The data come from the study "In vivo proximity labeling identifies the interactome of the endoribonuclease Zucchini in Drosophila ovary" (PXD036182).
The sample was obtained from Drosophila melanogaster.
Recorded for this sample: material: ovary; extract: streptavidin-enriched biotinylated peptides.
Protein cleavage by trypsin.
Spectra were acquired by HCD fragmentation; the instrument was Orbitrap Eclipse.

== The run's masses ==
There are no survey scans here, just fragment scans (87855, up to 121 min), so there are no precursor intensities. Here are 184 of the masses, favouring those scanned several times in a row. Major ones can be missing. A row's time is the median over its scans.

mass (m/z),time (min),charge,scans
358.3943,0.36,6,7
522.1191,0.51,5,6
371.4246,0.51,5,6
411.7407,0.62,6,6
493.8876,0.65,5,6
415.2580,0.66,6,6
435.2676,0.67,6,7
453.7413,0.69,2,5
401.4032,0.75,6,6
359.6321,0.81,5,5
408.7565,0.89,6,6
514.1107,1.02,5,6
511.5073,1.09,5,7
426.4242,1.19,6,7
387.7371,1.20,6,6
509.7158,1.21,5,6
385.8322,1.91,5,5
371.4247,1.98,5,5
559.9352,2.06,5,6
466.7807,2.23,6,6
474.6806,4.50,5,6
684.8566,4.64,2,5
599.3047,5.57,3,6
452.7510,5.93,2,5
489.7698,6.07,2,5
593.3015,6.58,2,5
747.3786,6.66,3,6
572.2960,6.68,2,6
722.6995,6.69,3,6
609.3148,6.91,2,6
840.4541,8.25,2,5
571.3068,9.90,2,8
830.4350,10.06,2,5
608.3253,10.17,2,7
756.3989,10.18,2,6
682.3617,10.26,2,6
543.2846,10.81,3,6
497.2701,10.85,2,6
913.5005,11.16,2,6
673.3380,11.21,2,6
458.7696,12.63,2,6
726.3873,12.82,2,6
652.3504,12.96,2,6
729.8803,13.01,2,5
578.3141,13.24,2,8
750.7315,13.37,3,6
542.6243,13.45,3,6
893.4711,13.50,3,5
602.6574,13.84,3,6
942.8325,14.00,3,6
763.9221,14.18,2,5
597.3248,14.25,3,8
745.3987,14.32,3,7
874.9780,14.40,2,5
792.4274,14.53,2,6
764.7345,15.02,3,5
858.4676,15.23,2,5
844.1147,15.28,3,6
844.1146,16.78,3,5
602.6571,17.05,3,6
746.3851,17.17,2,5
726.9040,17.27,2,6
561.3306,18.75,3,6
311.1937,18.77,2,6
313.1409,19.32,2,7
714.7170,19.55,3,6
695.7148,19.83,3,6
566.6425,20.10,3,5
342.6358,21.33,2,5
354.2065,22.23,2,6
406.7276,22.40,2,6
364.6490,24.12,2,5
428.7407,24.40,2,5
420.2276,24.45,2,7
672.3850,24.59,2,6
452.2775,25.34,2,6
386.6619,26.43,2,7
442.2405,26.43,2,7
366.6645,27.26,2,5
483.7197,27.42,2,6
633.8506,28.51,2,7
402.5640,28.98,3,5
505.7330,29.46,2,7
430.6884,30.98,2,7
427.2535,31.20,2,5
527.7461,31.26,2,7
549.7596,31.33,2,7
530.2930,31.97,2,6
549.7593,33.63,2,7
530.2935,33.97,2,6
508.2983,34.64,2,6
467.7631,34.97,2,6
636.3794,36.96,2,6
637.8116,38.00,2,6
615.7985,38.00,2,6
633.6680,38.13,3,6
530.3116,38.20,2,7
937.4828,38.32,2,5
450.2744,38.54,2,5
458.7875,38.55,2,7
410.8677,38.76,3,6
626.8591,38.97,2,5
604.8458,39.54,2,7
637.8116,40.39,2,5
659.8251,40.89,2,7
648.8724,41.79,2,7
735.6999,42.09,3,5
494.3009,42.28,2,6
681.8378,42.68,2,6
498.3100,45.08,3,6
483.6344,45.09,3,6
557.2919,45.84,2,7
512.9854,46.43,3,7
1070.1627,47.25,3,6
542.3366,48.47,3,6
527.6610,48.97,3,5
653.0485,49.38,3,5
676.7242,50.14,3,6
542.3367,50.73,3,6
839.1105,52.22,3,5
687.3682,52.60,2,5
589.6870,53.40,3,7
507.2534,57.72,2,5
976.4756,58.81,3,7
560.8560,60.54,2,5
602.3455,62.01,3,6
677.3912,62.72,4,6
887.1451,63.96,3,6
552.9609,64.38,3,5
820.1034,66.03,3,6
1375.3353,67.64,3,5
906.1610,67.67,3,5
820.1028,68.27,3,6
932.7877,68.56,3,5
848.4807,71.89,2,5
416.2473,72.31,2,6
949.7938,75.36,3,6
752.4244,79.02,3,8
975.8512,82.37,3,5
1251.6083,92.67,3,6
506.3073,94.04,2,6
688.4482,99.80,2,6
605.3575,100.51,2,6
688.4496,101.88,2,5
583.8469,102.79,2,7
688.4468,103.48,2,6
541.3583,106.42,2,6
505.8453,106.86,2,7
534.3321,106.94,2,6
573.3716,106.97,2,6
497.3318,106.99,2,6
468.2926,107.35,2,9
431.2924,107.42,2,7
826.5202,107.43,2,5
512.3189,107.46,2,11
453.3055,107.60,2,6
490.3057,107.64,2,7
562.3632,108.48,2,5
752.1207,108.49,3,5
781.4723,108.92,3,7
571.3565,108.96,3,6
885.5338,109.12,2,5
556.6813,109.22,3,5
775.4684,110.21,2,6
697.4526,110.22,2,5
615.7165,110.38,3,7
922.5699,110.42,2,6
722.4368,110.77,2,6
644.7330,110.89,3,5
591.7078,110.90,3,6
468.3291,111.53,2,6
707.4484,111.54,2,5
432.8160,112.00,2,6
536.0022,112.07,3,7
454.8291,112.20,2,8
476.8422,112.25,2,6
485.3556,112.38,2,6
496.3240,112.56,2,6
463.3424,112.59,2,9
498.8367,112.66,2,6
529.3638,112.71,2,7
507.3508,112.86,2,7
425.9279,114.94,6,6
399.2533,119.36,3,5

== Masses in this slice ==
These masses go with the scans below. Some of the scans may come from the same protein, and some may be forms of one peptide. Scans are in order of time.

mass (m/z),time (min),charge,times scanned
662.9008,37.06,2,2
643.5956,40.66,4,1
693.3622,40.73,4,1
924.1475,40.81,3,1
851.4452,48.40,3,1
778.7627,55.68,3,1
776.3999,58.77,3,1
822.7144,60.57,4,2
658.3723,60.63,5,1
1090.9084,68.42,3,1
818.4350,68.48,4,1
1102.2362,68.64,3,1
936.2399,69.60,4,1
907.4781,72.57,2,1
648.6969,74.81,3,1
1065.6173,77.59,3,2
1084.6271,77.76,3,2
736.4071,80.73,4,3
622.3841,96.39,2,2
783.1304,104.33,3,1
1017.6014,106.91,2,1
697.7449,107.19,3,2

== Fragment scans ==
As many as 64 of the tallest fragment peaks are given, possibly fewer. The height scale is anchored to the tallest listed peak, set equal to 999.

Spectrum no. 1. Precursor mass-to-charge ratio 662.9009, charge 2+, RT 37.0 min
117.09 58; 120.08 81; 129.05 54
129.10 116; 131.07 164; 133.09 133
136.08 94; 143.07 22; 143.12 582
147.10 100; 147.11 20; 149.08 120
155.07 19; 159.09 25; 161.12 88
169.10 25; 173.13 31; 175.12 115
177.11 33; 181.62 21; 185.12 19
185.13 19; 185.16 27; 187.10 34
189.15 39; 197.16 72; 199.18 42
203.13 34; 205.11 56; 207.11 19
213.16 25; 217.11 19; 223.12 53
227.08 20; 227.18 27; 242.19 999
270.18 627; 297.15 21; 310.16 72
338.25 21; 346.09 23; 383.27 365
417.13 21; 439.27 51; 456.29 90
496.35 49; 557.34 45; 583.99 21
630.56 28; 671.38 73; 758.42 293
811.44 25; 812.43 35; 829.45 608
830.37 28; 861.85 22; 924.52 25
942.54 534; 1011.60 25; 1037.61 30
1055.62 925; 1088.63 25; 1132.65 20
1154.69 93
Interpretation: unidentified

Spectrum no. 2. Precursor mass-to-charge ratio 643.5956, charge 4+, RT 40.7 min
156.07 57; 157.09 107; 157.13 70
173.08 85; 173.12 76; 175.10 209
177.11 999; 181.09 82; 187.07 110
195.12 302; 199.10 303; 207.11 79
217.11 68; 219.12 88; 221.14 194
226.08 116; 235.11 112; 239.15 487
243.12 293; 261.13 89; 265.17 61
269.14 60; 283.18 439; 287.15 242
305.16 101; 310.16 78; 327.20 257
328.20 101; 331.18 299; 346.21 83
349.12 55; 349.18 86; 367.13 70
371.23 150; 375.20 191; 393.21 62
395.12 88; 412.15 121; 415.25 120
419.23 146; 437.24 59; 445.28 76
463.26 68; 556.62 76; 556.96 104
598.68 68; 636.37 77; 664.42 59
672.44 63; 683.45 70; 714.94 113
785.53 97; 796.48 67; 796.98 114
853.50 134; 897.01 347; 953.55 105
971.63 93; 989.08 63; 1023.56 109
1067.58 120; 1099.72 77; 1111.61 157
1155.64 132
Interpretation: ENGEYALSNYTEVKSVIVKVAQK with an M+2 precursor [99%]
Protein: aldehyde dehydrogenase (NAD(+)) (Aldh, A9J7N9)
Peak labels: {"226.08": "b2-H2O", "328.20": "y3-H2O", "346.21": "y3", "412.15": "b4-H2O", "445.28": "y4", "664.42": "y12(2+)", "672.44": "y6", "714.94": "y13(2+)", "785.53": "y7", "796.48": "y14(2+)", "796.98": "y14(2+) 13C", "853.50": "y15(2+)", "897.01": "y16(2+)", "953.55": "y17(2+)", "971.63": "y9", "989.08": "y18(2+)", "1099.72": "y10"}

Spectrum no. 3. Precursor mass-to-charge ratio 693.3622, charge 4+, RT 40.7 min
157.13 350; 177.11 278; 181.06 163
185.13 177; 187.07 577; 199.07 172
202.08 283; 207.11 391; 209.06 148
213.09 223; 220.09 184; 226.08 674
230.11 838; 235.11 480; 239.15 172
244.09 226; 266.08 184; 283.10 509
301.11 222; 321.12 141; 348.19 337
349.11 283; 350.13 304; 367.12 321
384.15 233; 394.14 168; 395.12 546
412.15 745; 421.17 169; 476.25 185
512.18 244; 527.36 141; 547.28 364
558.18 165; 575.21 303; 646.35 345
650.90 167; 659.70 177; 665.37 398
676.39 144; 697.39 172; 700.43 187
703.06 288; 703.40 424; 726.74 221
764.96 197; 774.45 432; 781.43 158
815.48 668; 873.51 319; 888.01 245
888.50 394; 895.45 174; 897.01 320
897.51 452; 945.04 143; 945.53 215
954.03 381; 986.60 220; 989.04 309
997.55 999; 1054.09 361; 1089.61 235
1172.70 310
Interpretation: ENGEYALSNYTEVKSVIVKVAQKNS [99%]
Protein: aldehyde dehydrogenase (NAD(+)) (Aldh, A9J7N9)
Peak labels: {"157.13": "internal AL-CO", "185.13": "internal AL", "187.07": "internal GE", "202.08": "y2-H2O", "207.11": "internal YA-CO", "220.09": "y2", "226.08": "b2-H2O", "230.11": "y4-NH3(2+)", "235.11": "internal YA", "244.09": "b2", "283.10": "b3-H2O", "301.11": "b3", "348.19": "y3", "350.13": "internal GEY", "412.15": "b4-H2O", "421.17": "internal GEYA", "476.25": "y4", "547.28": "y5", "575.21": "b5-H2O", "646.35": "y6", "650.90": "y12(2+)", "665.37": "y18(3+)", "700.43": "y13(2+)", "703.06": "y19(3+)", "703.40": "y19(3+) 13C", "726.74": "y20(3+)", "764.96": "y14(2+)", "774.45": "y7", "815.48": "y15(2+)", "873.51": "y8", "888.01": "y16-H2O(2+)", "888.50": "y16-NH3(2+)", "897.01": "y16(2+)", "897.51": "y16(2+) 13C", "945.04": "y17-H2O(2+)", "945.53": "y17-H2O(2+) 13C", "954.03": "y17(2+)", "986.60": "y9", "989.04": "y18-NH3(2+)", "997.55": "y18(2+)", "1054.09": "y19(2+)", "1089.61": "y20(2+)", "1172.70": "y11"}

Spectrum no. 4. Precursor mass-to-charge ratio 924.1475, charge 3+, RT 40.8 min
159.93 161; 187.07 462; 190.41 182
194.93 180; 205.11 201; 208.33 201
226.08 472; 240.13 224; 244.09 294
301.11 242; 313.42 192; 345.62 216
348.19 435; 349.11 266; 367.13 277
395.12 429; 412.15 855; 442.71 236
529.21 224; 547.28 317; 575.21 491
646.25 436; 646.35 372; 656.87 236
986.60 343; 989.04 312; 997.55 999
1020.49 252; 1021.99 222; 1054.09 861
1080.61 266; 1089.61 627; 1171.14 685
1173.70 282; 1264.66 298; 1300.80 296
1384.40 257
The same neutral mass as scan 3, in a different charge state and at about the same time. The peaks in common include that scan's b3, y3, y5, y6, y9, y18(2+), y19(2+) and y20(2+).
Interpretation: ENGEYALSNYTEVKSVIVKVAQKNS [90%]
Protein: aldehyde dehydrogenase (NAD(+)) (Aldh, A9J7N9)
Peak labels: {"187.07": "internal GE", "226.08": "b2-H2O", "244.09": "b2", "301.11": "b3", "348.19": "y3", "412.15": "b4-H2O", "547.28": "y5", "575.21": "b5-H2O", "646.25": "b6-H2O", "646.35": "y6", "986.60": "y9", "989.04": "y18-NH3(2+)", "997.55": "y18(2+)", "1054.09": "y19(2+)", "1080.61": "y20-H2O(2+)", "1089.61": "y20(2+)", "1171.14": "y21(2+)", "1300.80": "y12"}

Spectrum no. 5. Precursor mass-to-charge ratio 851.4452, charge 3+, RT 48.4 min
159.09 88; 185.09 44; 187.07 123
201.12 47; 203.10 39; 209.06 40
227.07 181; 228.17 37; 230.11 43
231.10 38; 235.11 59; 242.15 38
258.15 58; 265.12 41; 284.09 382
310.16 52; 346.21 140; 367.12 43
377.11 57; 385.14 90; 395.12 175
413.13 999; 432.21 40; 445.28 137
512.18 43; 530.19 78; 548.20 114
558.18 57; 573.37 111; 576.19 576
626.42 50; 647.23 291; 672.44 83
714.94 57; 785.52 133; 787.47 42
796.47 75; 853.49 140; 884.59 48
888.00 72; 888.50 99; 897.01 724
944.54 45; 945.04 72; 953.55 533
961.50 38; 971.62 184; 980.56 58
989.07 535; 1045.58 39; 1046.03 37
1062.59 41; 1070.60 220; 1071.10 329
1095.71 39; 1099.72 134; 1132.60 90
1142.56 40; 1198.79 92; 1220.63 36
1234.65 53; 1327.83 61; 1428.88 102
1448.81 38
Interpretation: EN[-17.0265]GEYALSNYTEVKSVIVKVAQK [75%]
Protein: aldehyde dehydrogenase (NAD(+)) (Aldh, A9J7N9), if the peptide is right
Peak labels: {"187.07": "internal GE", "201.12": "internal LS", "203.10": "internal TE-CO", "209.06": "b2-H2O", "227.07": "b2", "228.17": "internal VK", "231.10": "internal TE", "235.11": "internal YA", "258.15": "y2-NH3", "265.12": "internal YT", "284.09": "b3", "346.21": "y3", "385.14": "a4", "395.12": "b4-H2O", "413.13": "b4", "445.28": "y4", "548.20": "a5", "558.18": "b5-H2O", "573.37": "y5", "576.19": "b5", "647.23": "b6", "672.44": "y6", "714.94": "y13(2+)", "785.52": "y7", "787.47": "y14-H2O(2+)", "796.47": "y14(2+)", "853.49": "y15(2+)", "884.59": "y8", "888.00": "y16-H2O(2+)", "888.50": "y16-NH3(2+)", "897.01": "y16(2+)", "944.54": "y17-H2O(2+)", "945.04": "y17-NH3(2+)", "953.55": "y17(2+)", "971.62": "y9", "980.56": "y18-NH3(2+)", "989.07": "y18(2+)", "1046.03": "b19-NH3(2+)", "1070.60": "y19(2+)", "1071.10": "y19(2+) 13C", "1099.72": "y10", "1198.79": "y11", "1327.83": "y12", "1428.88": "y13"}

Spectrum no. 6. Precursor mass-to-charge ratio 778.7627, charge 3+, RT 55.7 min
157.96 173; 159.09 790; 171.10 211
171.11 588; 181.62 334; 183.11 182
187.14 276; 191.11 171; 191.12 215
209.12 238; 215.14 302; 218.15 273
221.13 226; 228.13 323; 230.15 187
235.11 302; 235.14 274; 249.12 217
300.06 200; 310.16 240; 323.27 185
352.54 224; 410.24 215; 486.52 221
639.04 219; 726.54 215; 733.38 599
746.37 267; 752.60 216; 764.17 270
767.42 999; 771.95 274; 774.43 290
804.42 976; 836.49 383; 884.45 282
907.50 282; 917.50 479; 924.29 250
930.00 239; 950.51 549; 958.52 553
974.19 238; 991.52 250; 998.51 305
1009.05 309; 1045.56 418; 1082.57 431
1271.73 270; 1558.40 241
Interpretation: VAFTGSTDVGKLIQLASGNTNLK [90%]
Protein: aldehyde dehydrogenase (NAD(+)) (Aldh, A9J7N9)
Peak labels: {"171.11": "b2", "733.38": "y7", "804.42": "y8", "917.50": "y9", "930.00": "y18(2+)", "958.52": "y19(2+)", "1009.05": "y20(2+)", "1045.56": "y10", "1082.57": "y21(2+)", "1271.73": "y12"}

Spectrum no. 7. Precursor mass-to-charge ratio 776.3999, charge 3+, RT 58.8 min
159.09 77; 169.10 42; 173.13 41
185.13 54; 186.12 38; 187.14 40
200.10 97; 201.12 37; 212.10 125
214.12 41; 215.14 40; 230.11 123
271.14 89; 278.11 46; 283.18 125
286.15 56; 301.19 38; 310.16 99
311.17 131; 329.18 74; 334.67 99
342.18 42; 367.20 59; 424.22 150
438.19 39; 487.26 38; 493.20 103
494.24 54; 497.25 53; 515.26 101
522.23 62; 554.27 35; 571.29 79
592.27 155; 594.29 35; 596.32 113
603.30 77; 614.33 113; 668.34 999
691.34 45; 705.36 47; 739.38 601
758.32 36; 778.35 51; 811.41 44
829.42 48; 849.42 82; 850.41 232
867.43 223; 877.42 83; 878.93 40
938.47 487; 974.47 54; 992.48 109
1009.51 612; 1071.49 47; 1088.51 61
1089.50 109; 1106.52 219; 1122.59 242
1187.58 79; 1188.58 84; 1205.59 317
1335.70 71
Interpretation: AGTVWVNTYNVLAAQAPFGGYK [99%]
Protein: a variant or close relative of aldehyde dehydrogenase (NAD(+)) (Aldh, A9J7N9)
Peak labels: {"159.09": "imm. W", "169.10": "internal AP", "173.13": "internal TV-CO", "185.13": "internal LA", "186.12": "internal VN-CO", "200.10": "internal AQ", "201.12": "internal TV", "212.10": "b3-H2O", "214.12": "internal VN", "230.11": "b3", "271.14": "internal AAQ", "278.11": "internal YN", "286.15": "internal VW", "301.19": "a4", "311.17": "b4-H2O", "329.18": "b4", "334.67": "y6(2+)", "342.18": "internal AAQA", "367.20": "y3", "424.22": "y4", "487.26": "a5", "493.20": "internal NTYN", "497.25": "b5-H2O", "515.26": "b5", "522.23": "internal PFGGY", "571.29": "y5", "596.32": "b6-H2O", "614.33": "b6", "668.34": "y6", "739.38": "y7", "811.41": "b8-H2O", "829.42": "b8", "850.41": "y8-NH3", "867.43": "y8", "938.47": "y9", "974.47": "b9-H2O", "992.48": "b9", "1009.51": "y10", "1088.51": "b10-H2O", "1089.50": "b10-NH3", "1106.52": "b10", "1122.59": "y11", "1187.58": "b11-H2O", "1188.58": "b11-NH3", "1205.59": "b11", "1335.70": "y13"}

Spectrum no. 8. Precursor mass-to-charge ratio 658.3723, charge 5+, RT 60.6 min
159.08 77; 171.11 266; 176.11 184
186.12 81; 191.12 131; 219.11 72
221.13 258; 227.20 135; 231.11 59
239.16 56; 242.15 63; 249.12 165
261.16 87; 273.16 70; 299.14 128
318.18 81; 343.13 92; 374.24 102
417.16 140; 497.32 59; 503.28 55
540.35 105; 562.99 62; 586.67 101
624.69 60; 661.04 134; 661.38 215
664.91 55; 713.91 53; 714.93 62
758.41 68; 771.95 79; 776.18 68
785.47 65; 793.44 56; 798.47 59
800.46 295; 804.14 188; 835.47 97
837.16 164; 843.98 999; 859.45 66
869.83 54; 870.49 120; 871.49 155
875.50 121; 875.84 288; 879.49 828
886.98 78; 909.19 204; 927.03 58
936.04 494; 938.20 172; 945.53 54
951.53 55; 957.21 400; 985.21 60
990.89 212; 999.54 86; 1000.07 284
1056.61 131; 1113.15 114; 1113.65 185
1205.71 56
Interpretation: VAFTGSTDVGKLIQLASGNTNLKRVTLELGGK [99%]
Protein: aldehyde dehydrogenase (NAD(+)) (Aldh, A9J7N9)
Peak labels: {"159.08": "internal TG", "171.11": "b2", "186.12": "y2-H2O", "191.12": "internal AF-CO", "219.11": "internal AF", "221.13": "internal FT-CO", "231.11": "internal FT-H2O", "242.15": "internal IQ", "249.12": "internal FT", "261.16": "y3", "318.18": "b3", "374.24": "y4", "503.28": "y5", "562.99": "y16(3+)", "586.67": "y17(3+)", "714.93": "y13(2+)", "771.95": "y14(2+)", "798.47": "y8-H2O", "800.46": "y15(2+)", "804.14": "y23(3+)", "835.47": "y16-NH3(2+)", "837.16": "y24(3+)", "843.98": "y16(2+)", "870.49": "y17-H2O(2+)", "875.50": "y25(3+)", "875.84": "y25(3+) 13C", "879.49": "y17(2+)", "909.19": "y26(3+)", "927.03": "y18-H2O(2+)", "936.04": "y18(2+)", "938.20": "y27(3+)", "957.21": "y28(3+)", "990.89": "y29(3+)", "1000.07": "y19(2+)", "1056.61": "y20(2+)", "1113.15": "y21(2+)", "1113.65": "y21(2+) 13C", "1205.71": "y23(2+)"}

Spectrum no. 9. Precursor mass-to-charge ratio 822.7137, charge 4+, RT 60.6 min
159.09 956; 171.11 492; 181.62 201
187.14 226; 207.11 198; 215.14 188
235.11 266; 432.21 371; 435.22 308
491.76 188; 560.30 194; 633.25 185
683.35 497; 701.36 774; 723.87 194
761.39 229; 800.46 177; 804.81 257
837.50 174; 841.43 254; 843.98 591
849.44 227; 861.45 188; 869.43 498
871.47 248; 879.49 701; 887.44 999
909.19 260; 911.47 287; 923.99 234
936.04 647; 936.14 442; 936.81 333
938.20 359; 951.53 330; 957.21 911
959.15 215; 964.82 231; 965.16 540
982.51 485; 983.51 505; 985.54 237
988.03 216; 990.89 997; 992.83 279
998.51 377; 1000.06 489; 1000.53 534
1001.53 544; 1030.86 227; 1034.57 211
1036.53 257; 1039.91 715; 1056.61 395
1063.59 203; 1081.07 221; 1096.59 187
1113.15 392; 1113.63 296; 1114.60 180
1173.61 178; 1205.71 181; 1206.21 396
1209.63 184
The same neutral mass as scan 8, in a different charge state and at about the same time. The peaks in common include that scan's y19(2+), y20(2+), y21(2+), y23(2+), y26(3+), y27(3+), y28(3+) and y29(3+).
Interpretation: VAFTGSTDVGKLIQLASGNTNLKRVTLELGGK [90%]
Protein: aldehyde dehydrogenase (NAD(+)) (Aldh, A9J7N9)
Peak labels: {"171.11": "b2", "800.46": "y15(2+)", "843.98": "y16(2+)", "879.49": "y17(2+)", "909.19": "y26(3+)", "936.04": "y18(2+)", "938.20": "y27(3+)", "957.21": "y28(3+)", "990.89": "y29(3+)", "1000.06": "y19(2+)", "1039.91": "y30(3+)", "1056.61": "y20(2+)", "1063.59": "y31(3+)", "1113.15": "y21(2+)", "1205.71": "y23(2+)", "1206.21": "y23(2+) 13C"}

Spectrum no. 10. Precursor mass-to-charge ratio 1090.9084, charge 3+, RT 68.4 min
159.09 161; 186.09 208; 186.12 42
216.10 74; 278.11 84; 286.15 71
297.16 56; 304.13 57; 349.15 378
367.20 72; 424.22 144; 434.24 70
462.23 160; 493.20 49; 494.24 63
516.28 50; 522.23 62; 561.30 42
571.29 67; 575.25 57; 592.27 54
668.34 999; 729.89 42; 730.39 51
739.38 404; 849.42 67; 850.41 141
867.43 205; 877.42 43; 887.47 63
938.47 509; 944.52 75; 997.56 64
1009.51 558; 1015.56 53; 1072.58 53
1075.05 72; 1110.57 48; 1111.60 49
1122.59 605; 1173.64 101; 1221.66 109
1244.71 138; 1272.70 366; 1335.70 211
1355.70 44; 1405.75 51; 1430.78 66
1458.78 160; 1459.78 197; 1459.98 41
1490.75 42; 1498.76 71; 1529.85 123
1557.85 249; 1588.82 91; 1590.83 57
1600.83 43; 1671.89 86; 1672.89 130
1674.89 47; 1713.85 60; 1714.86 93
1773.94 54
Against scan 7, this peptide measures about 943.53 Da heavier. The peaks in common include scan 7's y5, y6, y7, y8, y9, y10, y11 and y13. Shifted by that mass: that scan's b3 to 1173.64 (b12 here), b4 to 1272.70 (b13 here), b5 to 1458.78 (b14 here), b6 to 1557.85 (b15 here).
Interpretation: ANYIVGGLRAGTVWVNTYNVLAAQAPFGGYK [99%]
Protein: a variant or close relative of aldehyde dehydrogenase (NAD(+)) (Aldh, A9J7N9)
Peak labels: {"159.09": "imm. W", "186.09": "b2", "216.10": "internal NT", "278.11": "internal NY", "286.15": "internal VW", "297.16": "internal QAP", "349.15": "b3", "367.20": "y3", "424.22": "y4", "434.24": "a4", "462.23": "b4", "493.20": "internal NTYN", "522.23": "internal PFGGY", "561.30": "b5", "571.29": "y5", "668.34": "y6", "729.89": "b14(2+)", "730.39": "b14(2+) 13C", "739.38": "y7", "850.41": "y8-NH3", "867.43": "y8", "938.47": "y9", "944.52": "b9", "997.56": "b10-H2O", "1009.51": "y10", "1015.56": "b10", "1072.58": "b11", "1075.05": "b20(2+)", "1122.59": "y11", "1173.64": "b12", "1221.66": "y12", "1244.71": "a13", "1272.70": "b13", "1335.70": "y13", "1355.70": "y26(2+)", "1430.78": "a14", "1458.78": "b14", "1459.78": "b14 13C", "1498.76": "y14", "1529.85": "a15", "1557.85": "b15", "1671.89": "b16", "1672.89": "b16 13C", "1713.85": "y16", "1714.86": "y16 13C"}

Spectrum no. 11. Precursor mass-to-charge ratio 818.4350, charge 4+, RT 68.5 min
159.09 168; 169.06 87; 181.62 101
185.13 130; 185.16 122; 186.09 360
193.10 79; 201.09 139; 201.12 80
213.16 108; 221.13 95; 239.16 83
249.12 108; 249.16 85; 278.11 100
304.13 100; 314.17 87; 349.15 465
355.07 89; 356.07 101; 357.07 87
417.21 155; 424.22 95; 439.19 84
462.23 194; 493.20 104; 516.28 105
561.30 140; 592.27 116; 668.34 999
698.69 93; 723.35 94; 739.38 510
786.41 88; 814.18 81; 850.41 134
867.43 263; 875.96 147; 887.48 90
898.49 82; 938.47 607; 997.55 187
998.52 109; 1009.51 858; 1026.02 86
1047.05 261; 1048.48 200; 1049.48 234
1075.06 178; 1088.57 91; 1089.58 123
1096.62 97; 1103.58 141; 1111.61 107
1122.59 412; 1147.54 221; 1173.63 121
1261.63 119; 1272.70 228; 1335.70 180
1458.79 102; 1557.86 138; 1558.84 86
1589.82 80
Same neutral mass as scan 10, in a different charge state and at about the same time. Shared peaks include scan 10's y4, y6, y7, y8, y9, y10, y11 and y13.
Interpretation: ANYIVGGLRAGTVWVNTYNVLAAQAPFGGYK [99%]
Protein: a variant or close relative of aldehyde dehydrogenase (NAD(+)) (Aldh, A9J7N9)
Peak labels: {"159.09": "imm. W", "169.06": "b2-NH3", "185.13": "internal LA", "185.16": "internal IV-CO", "186.09": "b2", "201.12": "internal TV", "213.16": "internal IV", "278.11": "internal NY", "349.15": "b3", "424.22": "y4", "462.23": "b4", "493.20": "internal NTYN", "561.30": "b5", "668.34": "y6", "739.38": "y7", "814.18": "parent-NH3(4+)", "850.41": "y8-NH3", "867.43": "y8", "938.47": "y9", "997.55": "b10-H2O", "1009.51": "y10", "1075.06": "b20(2+)", "1122.59": "y11", "1173.63": "b12", "1272.70": "b13", "1335.70": "y13", "1458.79": "b14", "1557.86": "b15"}

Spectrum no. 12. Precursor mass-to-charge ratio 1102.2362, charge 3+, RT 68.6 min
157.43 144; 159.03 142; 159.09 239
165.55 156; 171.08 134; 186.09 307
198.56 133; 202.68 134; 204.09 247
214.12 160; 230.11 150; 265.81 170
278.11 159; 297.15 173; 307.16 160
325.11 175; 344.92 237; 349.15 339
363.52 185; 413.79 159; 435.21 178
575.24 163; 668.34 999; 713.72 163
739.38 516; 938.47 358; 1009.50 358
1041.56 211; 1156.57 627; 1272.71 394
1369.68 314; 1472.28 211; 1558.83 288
Interpretation: ANYIVGGLRAGTVWVNTYNVFAAQAPFGGYK [90%]
Protein: aldehyde dehydrogenase (NAD(+)) (Aldh, A9J7N9)
Peak labels: {"159.09": "imm. W", "186.09": "b2", "214.12": "internal VN", "230.11": "internal AGT", "278.11": "internal NY", "297.15": "internal QAP", "349.15": "b3", "668.34": "y6", "739.38": "y7", "938.47": "y9", "1009.50": "y10", "1156.57": "y11", "1272.71": "b13", "1369.68": "y13"}

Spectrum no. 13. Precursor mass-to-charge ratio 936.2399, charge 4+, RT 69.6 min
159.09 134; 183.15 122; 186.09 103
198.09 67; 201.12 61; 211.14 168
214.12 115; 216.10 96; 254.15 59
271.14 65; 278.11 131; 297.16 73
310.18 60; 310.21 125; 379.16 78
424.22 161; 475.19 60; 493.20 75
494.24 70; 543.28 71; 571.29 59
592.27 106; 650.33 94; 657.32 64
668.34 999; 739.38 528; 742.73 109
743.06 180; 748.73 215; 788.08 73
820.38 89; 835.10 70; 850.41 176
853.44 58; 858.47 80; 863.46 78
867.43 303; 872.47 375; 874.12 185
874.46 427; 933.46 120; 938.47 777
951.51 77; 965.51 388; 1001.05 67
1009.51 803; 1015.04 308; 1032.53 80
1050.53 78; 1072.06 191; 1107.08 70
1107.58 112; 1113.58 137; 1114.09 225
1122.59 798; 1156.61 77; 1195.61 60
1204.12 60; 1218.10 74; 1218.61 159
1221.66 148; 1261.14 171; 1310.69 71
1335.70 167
Relative to scan 11, this peptide measures about 471.22 Da heavier. The peaks in common include that scan's y4, y6, y7, y8, y9, y10, y11 and y13. Shifted by that mass: that scan's b2 to 657.32 (b6 here), b3 to 820.38 (b7 here), b4 to 933.46 (b8 here), b5 to 1032.53 (b9 here).
Interpretation: DLDKANYIVGGLRAGTVWVNTYNVLAAQAPFGGYK [99%]
Protein: a variant or close relative of aldehyde dehydrogenase (NAD(+)) (Aldh, A9J7N9)
Peak labels: {"159.09": "imm. W", "186.09": "internal AN", "198.09": "internal NT-H2O", "201.12": "a2", "214.12": "internal VN", "216.10": "internal NT", "271.14": "internal AAQ", "278.11": "internal NY", "297.16": "internal QAP", "310.18": "y2", "379.16": "internal NTY", "424.22": "y4", "493.20": "internal NTYN", "543.28": "b5", "571.29": "y5", "657.32": "b6", "668.34": "y6", "739.38": "y7", "748.73": "b21(3+)", "820.38": "b7", "850.41": "y8-NH3", "863.46": "b17-H2O(2+)", "867.43": "y8", "872.47": "b17(2+)", "874.12": "b24(3+)", "874.46": "b24(3+) 13C", "933.46": "b8", "938.47": "y9", "965.51": "b18(2+)", "1009.51": "y10", "1015.04": "b19(2+)", "1032.53": "b9", "1072.06": "b20(2+)", "1113.58": "b21-H2O(2+)", "1114.09": "b21-NH3(2+)", "1122.59": "y11", "1195.61": "b22-NH3(2+)", "1204.12": "b22(2+)", "1221.66": "y12", "1261.14": "b23(2+)", "1335.70": "y13"}

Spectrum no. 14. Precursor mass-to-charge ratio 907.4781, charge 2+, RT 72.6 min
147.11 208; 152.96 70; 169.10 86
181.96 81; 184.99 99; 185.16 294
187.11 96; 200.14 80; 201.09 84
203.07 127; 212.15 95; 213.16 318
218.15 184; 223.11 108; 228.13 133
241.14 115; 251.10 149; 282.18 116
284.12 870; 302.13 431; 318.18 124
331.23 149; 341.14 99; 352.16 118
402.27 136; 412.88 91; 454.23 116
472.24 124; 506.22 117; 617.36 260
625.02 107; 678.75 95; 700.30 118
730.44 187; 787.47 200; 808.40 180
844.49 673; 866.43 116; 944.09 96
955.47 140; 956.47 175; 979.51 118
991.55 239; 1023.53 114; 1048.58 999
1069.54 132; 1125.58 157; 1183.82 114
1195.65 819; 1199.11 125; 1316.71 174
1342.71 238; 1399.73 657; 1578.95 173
Interpretation: DSVIGFFGFGGISQAIAK [99%]
Protein: Glyoxylate reductase/hydroxypyruvate reductase (CCG31673, Q9VII9)
Peak labels: {"147.11": "y1", "169.10": "internal SV-H2O", "185.16": "internal VI-CO", "187.11": "internal SV", "200.14": "y2-H2O", "203.07": "b2", "213.16": "internal VI", "218.15": "y2", "228.13": "internal GGI", "284.12": "b3-H2O", "302.13": "b3", "318.18": "internal IGF", "331.23": "y3", "352.16": "internal GFF", "402.27": "y4", "454.23": "b5-H2O", "472.24": "b5", "617.36": "y6", "730.44": "y7", "787.47": "y8", "844.49": "y9", "991.55": "y10", "1048.58": "y11", "1195.65": "y12", "1342.71": "y13", "1399.73": "y14"}

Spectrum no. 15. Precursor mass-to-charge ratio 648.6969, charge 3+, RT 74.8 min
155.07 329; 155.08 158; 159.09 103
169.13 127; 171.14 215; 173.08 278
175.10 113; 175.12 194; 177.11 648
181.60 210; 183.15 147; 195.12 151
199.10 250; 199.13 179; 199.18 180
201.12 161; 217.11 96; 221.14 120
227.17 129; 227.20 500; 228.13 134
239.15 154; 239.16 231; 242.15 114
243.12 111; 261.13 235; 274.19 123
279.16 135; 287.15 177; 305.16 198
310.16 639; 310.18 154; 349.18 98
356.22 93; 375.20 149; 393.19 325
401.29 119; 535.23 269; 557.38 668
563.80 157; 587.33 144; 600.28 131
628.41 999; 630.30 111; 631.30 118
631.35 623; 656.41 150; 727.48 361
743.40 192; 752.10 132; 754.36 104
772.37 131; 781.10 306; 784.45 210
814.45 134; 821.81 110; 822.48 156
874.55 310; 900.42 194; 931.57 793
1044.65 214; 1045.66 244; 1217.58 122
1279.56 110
Interpretation: TAGASMGPVQLGFVAGVILR [99%]
Protein: V-type proton ATPase subunit a (Vha100-1, Q8IML3)
Peak labels: {"155.08": "b2-H2O", "175.12": "y1", "228.13": "internal VAG", "375.20": "internal GFVA", "401.29": "y3", "557.38": "y5", "628.41": "y6", "727.48": "y7", "772.37": "b9", "874.55": "y8", "900.42": "b10", "931.57": "y9", "1044.65": "y10", "1045.66": "y10 13C"}

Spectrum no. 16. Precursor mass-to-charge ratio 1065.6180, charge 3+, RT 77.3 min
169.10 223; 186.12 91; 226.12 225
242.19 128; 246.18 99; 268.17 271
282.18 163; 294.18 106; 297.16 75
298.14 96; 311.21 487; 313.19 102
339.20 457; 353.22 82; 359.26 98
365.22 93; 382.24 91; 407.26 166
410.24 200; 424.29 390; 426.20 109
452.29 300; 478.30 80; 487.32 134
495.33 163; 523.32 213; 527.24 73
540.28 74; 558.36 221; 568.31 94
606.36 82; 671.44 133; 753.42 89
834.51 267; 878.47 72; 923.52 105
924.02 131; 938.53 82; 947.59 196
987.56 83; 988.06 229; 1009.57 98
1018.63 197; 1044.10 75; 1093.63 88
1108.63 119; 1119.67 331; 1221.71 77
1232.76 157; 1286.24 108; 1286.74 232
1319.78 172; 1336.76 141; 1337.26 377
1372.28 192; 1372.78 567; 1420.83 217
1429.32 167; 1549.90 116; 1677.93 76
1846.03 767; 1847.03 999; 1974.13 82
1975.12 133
Interpretation: LGPALATGNTIVLKPAEQTSLTALYIAQLVK [99%]
Protein: aldehyde dehydrogenase (NAD(+)) (Aldh, A9J7N9)
Peak labels: {"169.10": "internal PA", "226.12": "internal GPA", "242.19": "internal LK", "246.18": "y2", "268.17": "b3", "282.18": "internal PAL", "298.14": "internal PAE", "311.21": "a4", "313.19": "internal IAQ", "339.20": "b4", "353.22": "internal PALA", "359.26": "y3", "424.29": "a5", "426.20": "internal PAEQ", "452.29": "b5", "487.32": "y4", "495.33": "a6", "523.32": "b6", "527.24": "internal PAEQT", "558.36": "y5", "606.36": "b7-H2O", "671.44": "y6", "834.51": "y7", "878.47": "b10-H2O", "923.52": "y17(2+)", "924.02": "y17(2+) 13C", "938.53": "b19(2+)", "947.59": "y8", "987.56": "y18(2+)", "1009.57": "b11", "1018.63": "y9", "1044.10": "y19(2+)", "1093.63": "y20(2+)", "1108.63": "b12", "1119.67": "y10", "1221.71": "b13", "1232.76": "y11", "1286.24": "y24(2+)", "1286.74": "y24(2+) 13C", "1319.78": "y12", "1336.76": "y25(2+)", "1337.26": "y25(2+) 13C", "1372.28": "y26(2+)", "1372.78": "y26(2+) 13C", "1420.83": "y13", "1677.93": "y15", "1846.03": "y17", "1847.03": "y17 13C", "1974.13": "y18", "1975.12": "y18 13C"}

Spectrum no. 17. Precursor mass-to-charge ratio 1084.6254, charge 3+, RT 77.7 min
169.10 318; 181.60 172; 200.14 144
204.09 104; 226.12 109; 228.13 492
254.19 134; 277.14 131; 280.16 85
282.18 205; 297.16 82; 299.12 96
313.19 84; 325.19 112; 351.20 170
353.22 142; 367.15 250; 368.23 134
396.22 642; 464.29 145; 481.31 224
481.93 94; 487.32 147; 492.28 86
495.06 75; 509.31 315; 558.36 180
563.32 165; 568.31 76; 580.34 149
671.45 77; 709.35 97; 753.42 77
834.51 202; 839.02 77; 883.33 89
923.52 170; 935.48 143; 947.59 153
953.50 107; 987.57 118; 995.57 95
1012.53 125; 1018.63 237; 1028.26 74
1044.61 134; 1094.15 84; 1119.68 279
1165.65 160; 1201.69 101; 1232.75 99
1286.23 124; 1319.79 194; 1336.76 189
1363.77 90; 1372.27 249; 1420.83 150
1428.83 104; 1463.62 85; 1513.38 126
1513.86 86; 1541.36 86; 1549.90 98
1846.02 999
Compared with scan 16, the neutral mass is about 57.02 Da heavier. Shared peaks include scan 16's y12, y13, y17, y17(2+), y18(2+), y24(2+), y25(2+) and y26(2+). Moved by the same mass: scan 16's b3 to 325.19, b4 to 396.22, b5 to 509.31, b6 to 580.34, b12 to 1165.65.
Interpretation: [+57.0215]-LGPALATGNTIVLKPAEQTSLTALYIAQLVK [90%]
Protein: aldehyde dehydrogenase (NAD(+)) (Aldh, A9J7N9)
Peak labels: {"169.10": "internal PA", "200.14": "a2", "226.12": "internal GPA", "228.13": "b2", "282.18": "internal PAL", "313.19": "internal IAQ", "325.19": "b3", "353.22": "internal PALA", "368.23": "a4", "396.22": "b4", "481.31": "a5", "487.32": "y4", "509.31": "b5", "558.36": "y5", "580.34": "b6", "671.45": "y6", "834.51": "y7", "923.52": "y17(2+)", "935.48": "b10-H2O", "947.59": "y8", "953.50": "b10", "987.57": "y18(2+)", "1018.63": "y9", "1119.68": "y10", "1165.65": "b12", "1232.75": "y11", "1286.23": "y24(2+)", "1319.79": "y12", "1336.76": "y25(2+)", "1363.77": "y26-NH3(2+)", "1372.27": "y26(2+)", "1420.83": "y13", "1428.83": "y27(2+)", "1541.36": "y30(2+)", "1846.02": "y17"}

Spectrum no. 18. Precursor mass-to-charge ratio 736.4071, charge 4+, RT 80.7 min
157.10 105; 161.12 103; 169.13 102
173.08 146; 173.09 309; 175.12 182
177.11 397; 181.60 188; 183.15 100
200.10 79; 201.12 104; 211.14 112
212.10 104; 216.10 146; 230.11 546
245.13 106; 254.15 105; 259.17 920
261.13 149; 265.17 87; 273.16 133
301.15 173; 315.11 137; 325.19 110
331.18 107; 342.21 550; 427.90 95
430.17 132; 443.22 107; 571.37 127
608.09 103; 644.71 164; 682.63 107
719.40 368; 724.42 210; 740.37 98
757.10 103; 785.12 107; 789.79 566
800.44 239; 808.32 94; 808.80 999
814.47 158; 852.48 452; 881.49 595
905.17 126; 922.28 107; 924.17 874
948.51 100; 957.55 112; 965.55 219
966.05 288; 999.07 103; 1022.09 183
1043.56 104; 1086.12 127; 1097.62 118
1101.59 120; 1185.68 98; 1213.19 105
Interpretation: TAGASMGPVQLGFVAGVILRERLPAFER [90%]
Protein: V-type proton ATPase subunit a (Vha100-1, Q8IML3)
Peak labels: {"157.10": "internal GV", "173.09": "b2", "175.12": "y1", "183.15": "internal LP-CO", "200.10": "internal AGA", "211.14": "internal LP", "212.10": "b3-H2O", "216.10": "internal GAS", "230.11": "b3", "254.15": "internal GPV", "273.16": "a4", "301.15": "b4", "325.19": "internal PVQ", "724.42": "y19(3+)", "789.79": "y21(3+)", "808.80": "y22(3+)", "852.48": "y23(3+)", "881.49": "y24(3+)", "905.17": "y25(3+)", "924.17": "y26(3+)", "965.55": "y17(2+)", "966.05": "y17(2+) 13C", "1022.09": "y18(2+)", "1086.12": "y19(2+)"}

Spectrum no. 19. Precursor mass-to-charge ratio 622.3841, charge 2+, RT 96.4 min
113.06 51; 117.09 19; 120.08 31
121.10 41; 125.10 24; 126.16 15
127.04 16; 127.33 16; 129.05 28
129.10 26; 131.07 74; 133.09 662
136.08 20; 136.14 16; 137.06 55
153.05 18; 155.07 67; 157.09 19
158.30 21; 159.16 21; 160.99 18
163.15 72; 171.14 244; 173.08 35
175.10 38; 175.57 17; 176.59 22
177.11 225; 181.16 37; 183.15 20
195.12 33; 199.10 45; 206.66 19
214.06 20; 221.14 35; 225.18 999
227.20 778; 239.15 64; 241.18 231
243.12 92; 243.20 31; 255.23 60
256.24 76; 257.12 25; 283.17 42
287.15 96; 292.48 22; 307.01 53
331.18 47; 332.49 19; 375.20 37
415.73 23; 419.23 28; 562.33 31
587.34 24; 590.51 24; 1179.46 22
Interpretation: no confident match

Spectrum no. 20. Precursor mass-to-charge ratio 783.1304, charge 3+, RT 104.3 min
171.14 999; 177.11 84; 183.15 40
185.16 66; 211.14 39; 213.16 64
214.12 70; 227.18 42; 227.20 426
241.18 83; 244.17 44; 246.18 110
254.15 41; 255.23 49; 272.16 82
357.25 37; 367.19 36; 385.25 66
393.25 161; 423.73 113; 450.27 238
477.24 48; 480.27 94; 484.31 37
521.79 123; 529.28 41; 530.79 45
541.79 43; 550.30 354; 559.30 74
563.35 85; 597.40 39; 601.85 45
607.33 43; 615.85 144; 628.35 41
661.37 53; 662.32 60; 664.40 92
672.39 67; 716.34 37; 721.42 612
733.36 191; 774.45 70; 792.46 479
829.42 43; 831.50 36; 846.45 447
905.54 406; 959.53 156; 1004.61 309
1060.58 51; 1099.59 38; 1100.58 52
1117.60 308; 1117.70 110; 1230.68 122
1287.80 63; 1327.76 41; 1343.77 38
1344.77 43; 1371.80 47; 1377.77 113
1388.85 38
Interpretation: NAKYNAALITGILVLAGTIGFVK [99%]
Protein: RH19679p (COX7B, Q9VVG5)
Peak labels: {"185.16": "internal LV-CO", "213.16": "internal LV", "227.18": "internal LI", "246.18": "y2", "254.15": "internal ITG-H2O", "272.16": "internal ITG", "367.19": "b7(2+)", "385.25": "internal LITG", "393.25": "y3", "423.73": "b8(2+)", "450.27": "y4", "477.24": "b4", "480.27": "b9(2+)", "521.79": "b10-H2O(2+)", "530.79": "b10(2+)", "550.30": "b11-H2O(2+)", "559.30": "b11(2+)", "563.35": "y5", "607.33": "b12-NH3(2+)", "615.85": "b12(2+)", "662.32": "b6", "664.40": "y6", "672.39": "b13(2+)", "716.34": "b7-NH3", "721.42": "y7", "733.36": "b7", "774.45": "y8-H2O", "792.46": "y8", "829.42": "b8-NH3", "846.45": "b8", "905.54": "y9", "959.53": "b9", "1004.61": "y10", "1060.58": "b10", "1099.59": "b11-H2O", "1117.60": "b11", "1117.70": "y11", "1230.68": "b12", "1287.80": "y13", "1343.77": "b13", "1344.77": "b13 13C", "1388.85": "y14"}

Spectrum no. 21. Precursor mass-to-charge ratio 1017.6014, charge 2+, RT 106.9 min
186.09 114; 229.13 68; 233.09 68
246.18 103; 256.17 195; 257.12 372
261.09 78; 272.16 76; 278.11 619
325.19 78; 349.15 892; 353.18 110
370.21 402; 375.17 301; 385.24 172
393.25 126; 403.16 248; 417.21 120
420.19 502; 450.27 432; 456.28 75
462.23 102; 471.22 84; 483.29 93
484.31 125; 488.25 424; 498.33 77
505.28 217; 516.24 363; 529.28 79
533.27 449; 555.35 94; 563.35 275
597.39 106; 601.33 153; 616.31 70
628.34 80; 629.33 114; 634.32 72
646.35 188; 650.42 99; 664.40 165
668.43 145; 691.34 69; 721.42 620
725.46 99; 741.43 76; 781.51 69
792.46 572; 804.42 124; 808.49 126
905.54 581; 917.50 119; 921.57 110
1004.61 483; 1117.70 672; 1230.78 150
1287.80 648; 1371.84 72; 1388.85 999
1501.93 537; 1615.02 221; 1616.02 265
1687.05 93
Against scan 20, the neutral mass is about 313.18 Da lighter. Recurring here: that scan's y6, y7, y8, y9, y10, y11, y13 and y14. Shifted by that mass: that scan's b6 to 349.15 (b3 here), b7 to 420.19 (b4 here), b8 to 533.27 (b5 here), b9 to 646.35 (b6 here), b11 to 804.42 (b8 here).
Interpretation: YNAALITGILVLAGTIGFVK [99%]
Protein: RH19679p (COX7B, Q9VVG5)
Peak labels: {"186.09": "internal NA", "246.18": "y2", "256.17": "internal AAL", "257.12": "internal NAA", "261.09": "b2-NH3", "272.16": "internal ITG", "278.11": "b2", "349.15": "b3", "370.21": "internal NAAL", "385.24": "internal LITG", "393.25": "y3", "403.16": "b4-NH3", "420.19": "b4", "450.27": "y4", "505.28": "a5", "516.24": "b5-NH3", "533.27": "b5", "563.35": "y5", "628.34": "b6-H2O", "629.33": "b6-NH3", "646.35": "b6", "664.40": "y6", "721.42": "y7", "792.46": "y8", "804.42": "b8", "905.54": "y9", "917.50": "b9", "1004.61": "y10", "1117.70": "y11", "1230.78": "y12", "1287.80": "y13", "1388.85": "y14", "1501.93": "y15", "1615.02": "y16", "1616.02": "y16 13C"}

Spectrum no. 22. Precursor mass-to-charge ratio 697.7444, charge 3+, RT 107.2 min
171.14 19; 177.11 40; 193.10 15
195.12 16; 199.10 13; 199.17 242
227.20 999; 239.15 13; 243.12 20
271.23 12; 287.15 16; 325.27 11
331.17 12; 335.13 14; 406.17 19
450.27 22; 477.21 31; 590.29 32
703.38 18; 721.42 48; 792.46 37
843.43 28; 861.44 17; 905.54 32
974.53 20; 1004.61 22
Against scan 21, the neutral mass is about 57.02 Da heavier. The peaks in common include scan 21's y4, y7, y8, y9 and y10. Moved by the same mass: scan 21's b2 to 335.13, b3 to 406.17, b4 to 477.21, b5 to 590.29, b6 to 703.38.
Interpretation: [+57.0215]-YNAALITGILVLAGTIGFVK [75%]
Protein: RH19679p (COX7B, Q9VVG5), if the peptide is right
Peak labels: {"193.10": "a1", "335.13": "b2", "406.17": "b3", "450.27": "y4", "477.21": "b4", "590.29": "b5", "703.38": "b6", "721.42": "y7", "792.46": "y8", "843.43": "b8-H2O", "861.44": "b8", "905.54": "y9", "974.53": "b9", "1004.61": "y10"}

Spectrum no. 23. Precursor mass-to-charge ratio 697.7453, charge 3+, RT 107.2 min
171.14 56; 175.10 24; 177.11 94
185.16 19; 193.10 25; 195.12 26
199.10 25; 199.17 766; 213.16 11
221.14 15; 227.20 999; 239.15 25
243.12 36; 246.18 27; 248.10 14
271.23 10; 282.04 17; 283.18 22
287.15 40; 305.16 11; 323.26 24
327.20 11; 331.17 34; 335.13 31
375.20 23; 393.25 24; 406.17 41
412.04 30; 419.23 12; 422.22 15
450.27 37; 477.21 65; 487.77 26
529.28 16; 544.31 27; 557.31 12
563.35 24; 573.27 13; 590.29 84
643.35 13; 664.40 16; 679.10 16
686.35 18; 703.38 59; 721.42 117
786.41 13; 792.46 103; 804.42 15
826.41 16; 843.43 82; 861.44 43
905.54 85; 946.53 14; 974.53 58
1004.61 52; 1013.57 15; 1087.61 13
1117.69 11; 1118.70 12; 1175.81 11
Compared with scan 21, this peptide measures about 57.03 Da heavier. Recurring here: that scan's y4, y5, y6, y7, y8, y9, y10 and y11. Shifted by that mass: that scan's b2 to 335.13, b3 to 406.17, b4 to 477.21, b5 to 590.29, b6 to 703.38.
Interpretation: [+57.0215]-YNAALITGILVLAGTIGFVK [70%]
Protein: RH19679p (COX7B, Q9VVG5), if the peptide is right
Peak labels: {"193.10": "a1", "246.18": "y2", "335.13": "b2", "393.25": "y3", "406.17": "b3", "419.23": "internal TIGF", "450.27": "y4", "477.21": "b4", "563.35": "y5", "573.27": "b5-NH3", "590.29": "b5", "664.40": "y6", "686.35": "b6-NH3", "703.38": "b6", "721.42": "y7", "786.41": "b7-H2O", "792.46": "y8", "804.42": "b7", "843.43": "b8-H2O", "861.44": "b8", "905.54": "y9", "946.53": "a9", "974.53": "b9", "1004.61": "y10", "1087.61": "b10", "1117.69": "y11", "1118.70": "y11 13C"}

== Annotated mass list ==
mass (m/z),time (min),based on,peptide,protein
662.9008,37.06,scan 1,unlabelled,-
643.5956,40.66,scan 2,ENGEYALSNYTEVKSVIVKVAQK with an M+2 precursor,Aldh
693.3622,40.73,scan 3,ENGEYALSNYTEVKSVIVKVAQKNS,Aldh
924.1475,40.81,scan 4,ENGEYALSNYTEVKSVIVKVAQKNS,Aldh
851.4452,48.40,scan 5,EN[-17.0265]GEYALSNYTEVKSVIVKVAQK (uncertain),"Aldh, if the peptide is right"
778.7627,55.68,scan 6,VAFTGSTDVGKLIQLASGNTNLK,Aldh
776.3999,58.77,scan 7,AGTVWVNTYNVLAAQAPFGGYK,a variant or close relative of Aldh
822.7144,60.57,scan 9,VAFTGSTDVGKLIQLASGNTNLKRVTLELGGK,Aldh
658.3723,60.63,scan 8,VAFTGSTDVGKLIQLASGNTNLKRVTLELGGK,Aldh
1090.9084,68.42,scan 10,ANYIVGGLRAGTVWVNTYNVLAAQAPFGGYK,a variant or close relative of Aldh
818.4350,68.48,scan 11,ANYIVGGLRAGTVWVNTYNVLAAQAPFGGYK,a variant or close relative of Aldh
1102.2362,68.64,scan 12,ANYIVGGLRAGTVWVNTYNVFAAQAPFGGYK,Aldh
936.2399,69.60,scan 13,DLDKANYIVGGLRAGTVWVNTYNVLAAQAPFGGYK,a variant or close relative of Aldh
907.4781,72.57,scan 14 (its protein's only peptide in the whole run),DSVIGFFGFGGISQAIAK,Glyoxylate reductase/hydroxypyruvate reductase (Q9VII9) (rests on one peptide)
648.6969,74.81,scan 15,TAGASMGPVQLGFVAGVILR,Vha100-1
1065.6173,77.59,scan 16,LGPALATGNTIVLKPAEQTSLTALYIAQLVK,Aldh
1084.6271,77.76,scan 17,[+57.0215]-LGPALATGNTIVLKPAEQTSLTALYIAQLVK,Aldh
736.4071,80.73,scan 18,TAGASMGPVQLGFVAGVILRERLPAFER,Vha100-1
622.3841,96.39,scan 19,unlabelled,-
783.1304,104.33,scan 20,NAKYNAALITGILVLAGTIGFVK,COX7B
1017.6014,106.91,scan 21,YNAALITGILVLAGTIGFVK,COX7B
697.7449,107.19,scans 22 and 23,[+57.0215]-YNAALITGILVLAGTIGFVK (uncertain),"COX7B, if the peptide is right"

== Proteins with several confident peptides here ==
- Scans 2, 3, 4, 6, 7, 8, 9, 10, 11, 12, 13, 16 and 17: 9 peptides of aldehyde dehydrogenase (NAD(+)) (Aldh, A9J7N9) or of its close relatives. Scan 5 may belong here too.
- Scans 15 and 18: 2 peptides of V-type proton ATPase subunit a (Vha100-1, Q8IML3). These scans cover residues 164-191 of its 836 residues.
- Scans 20 and 21: 2 peptides of RH19679p (COX7B, Q9VVG5). These scans cover residues 52-74 of its 90 residues. Scans 22 and 23 may belong here too.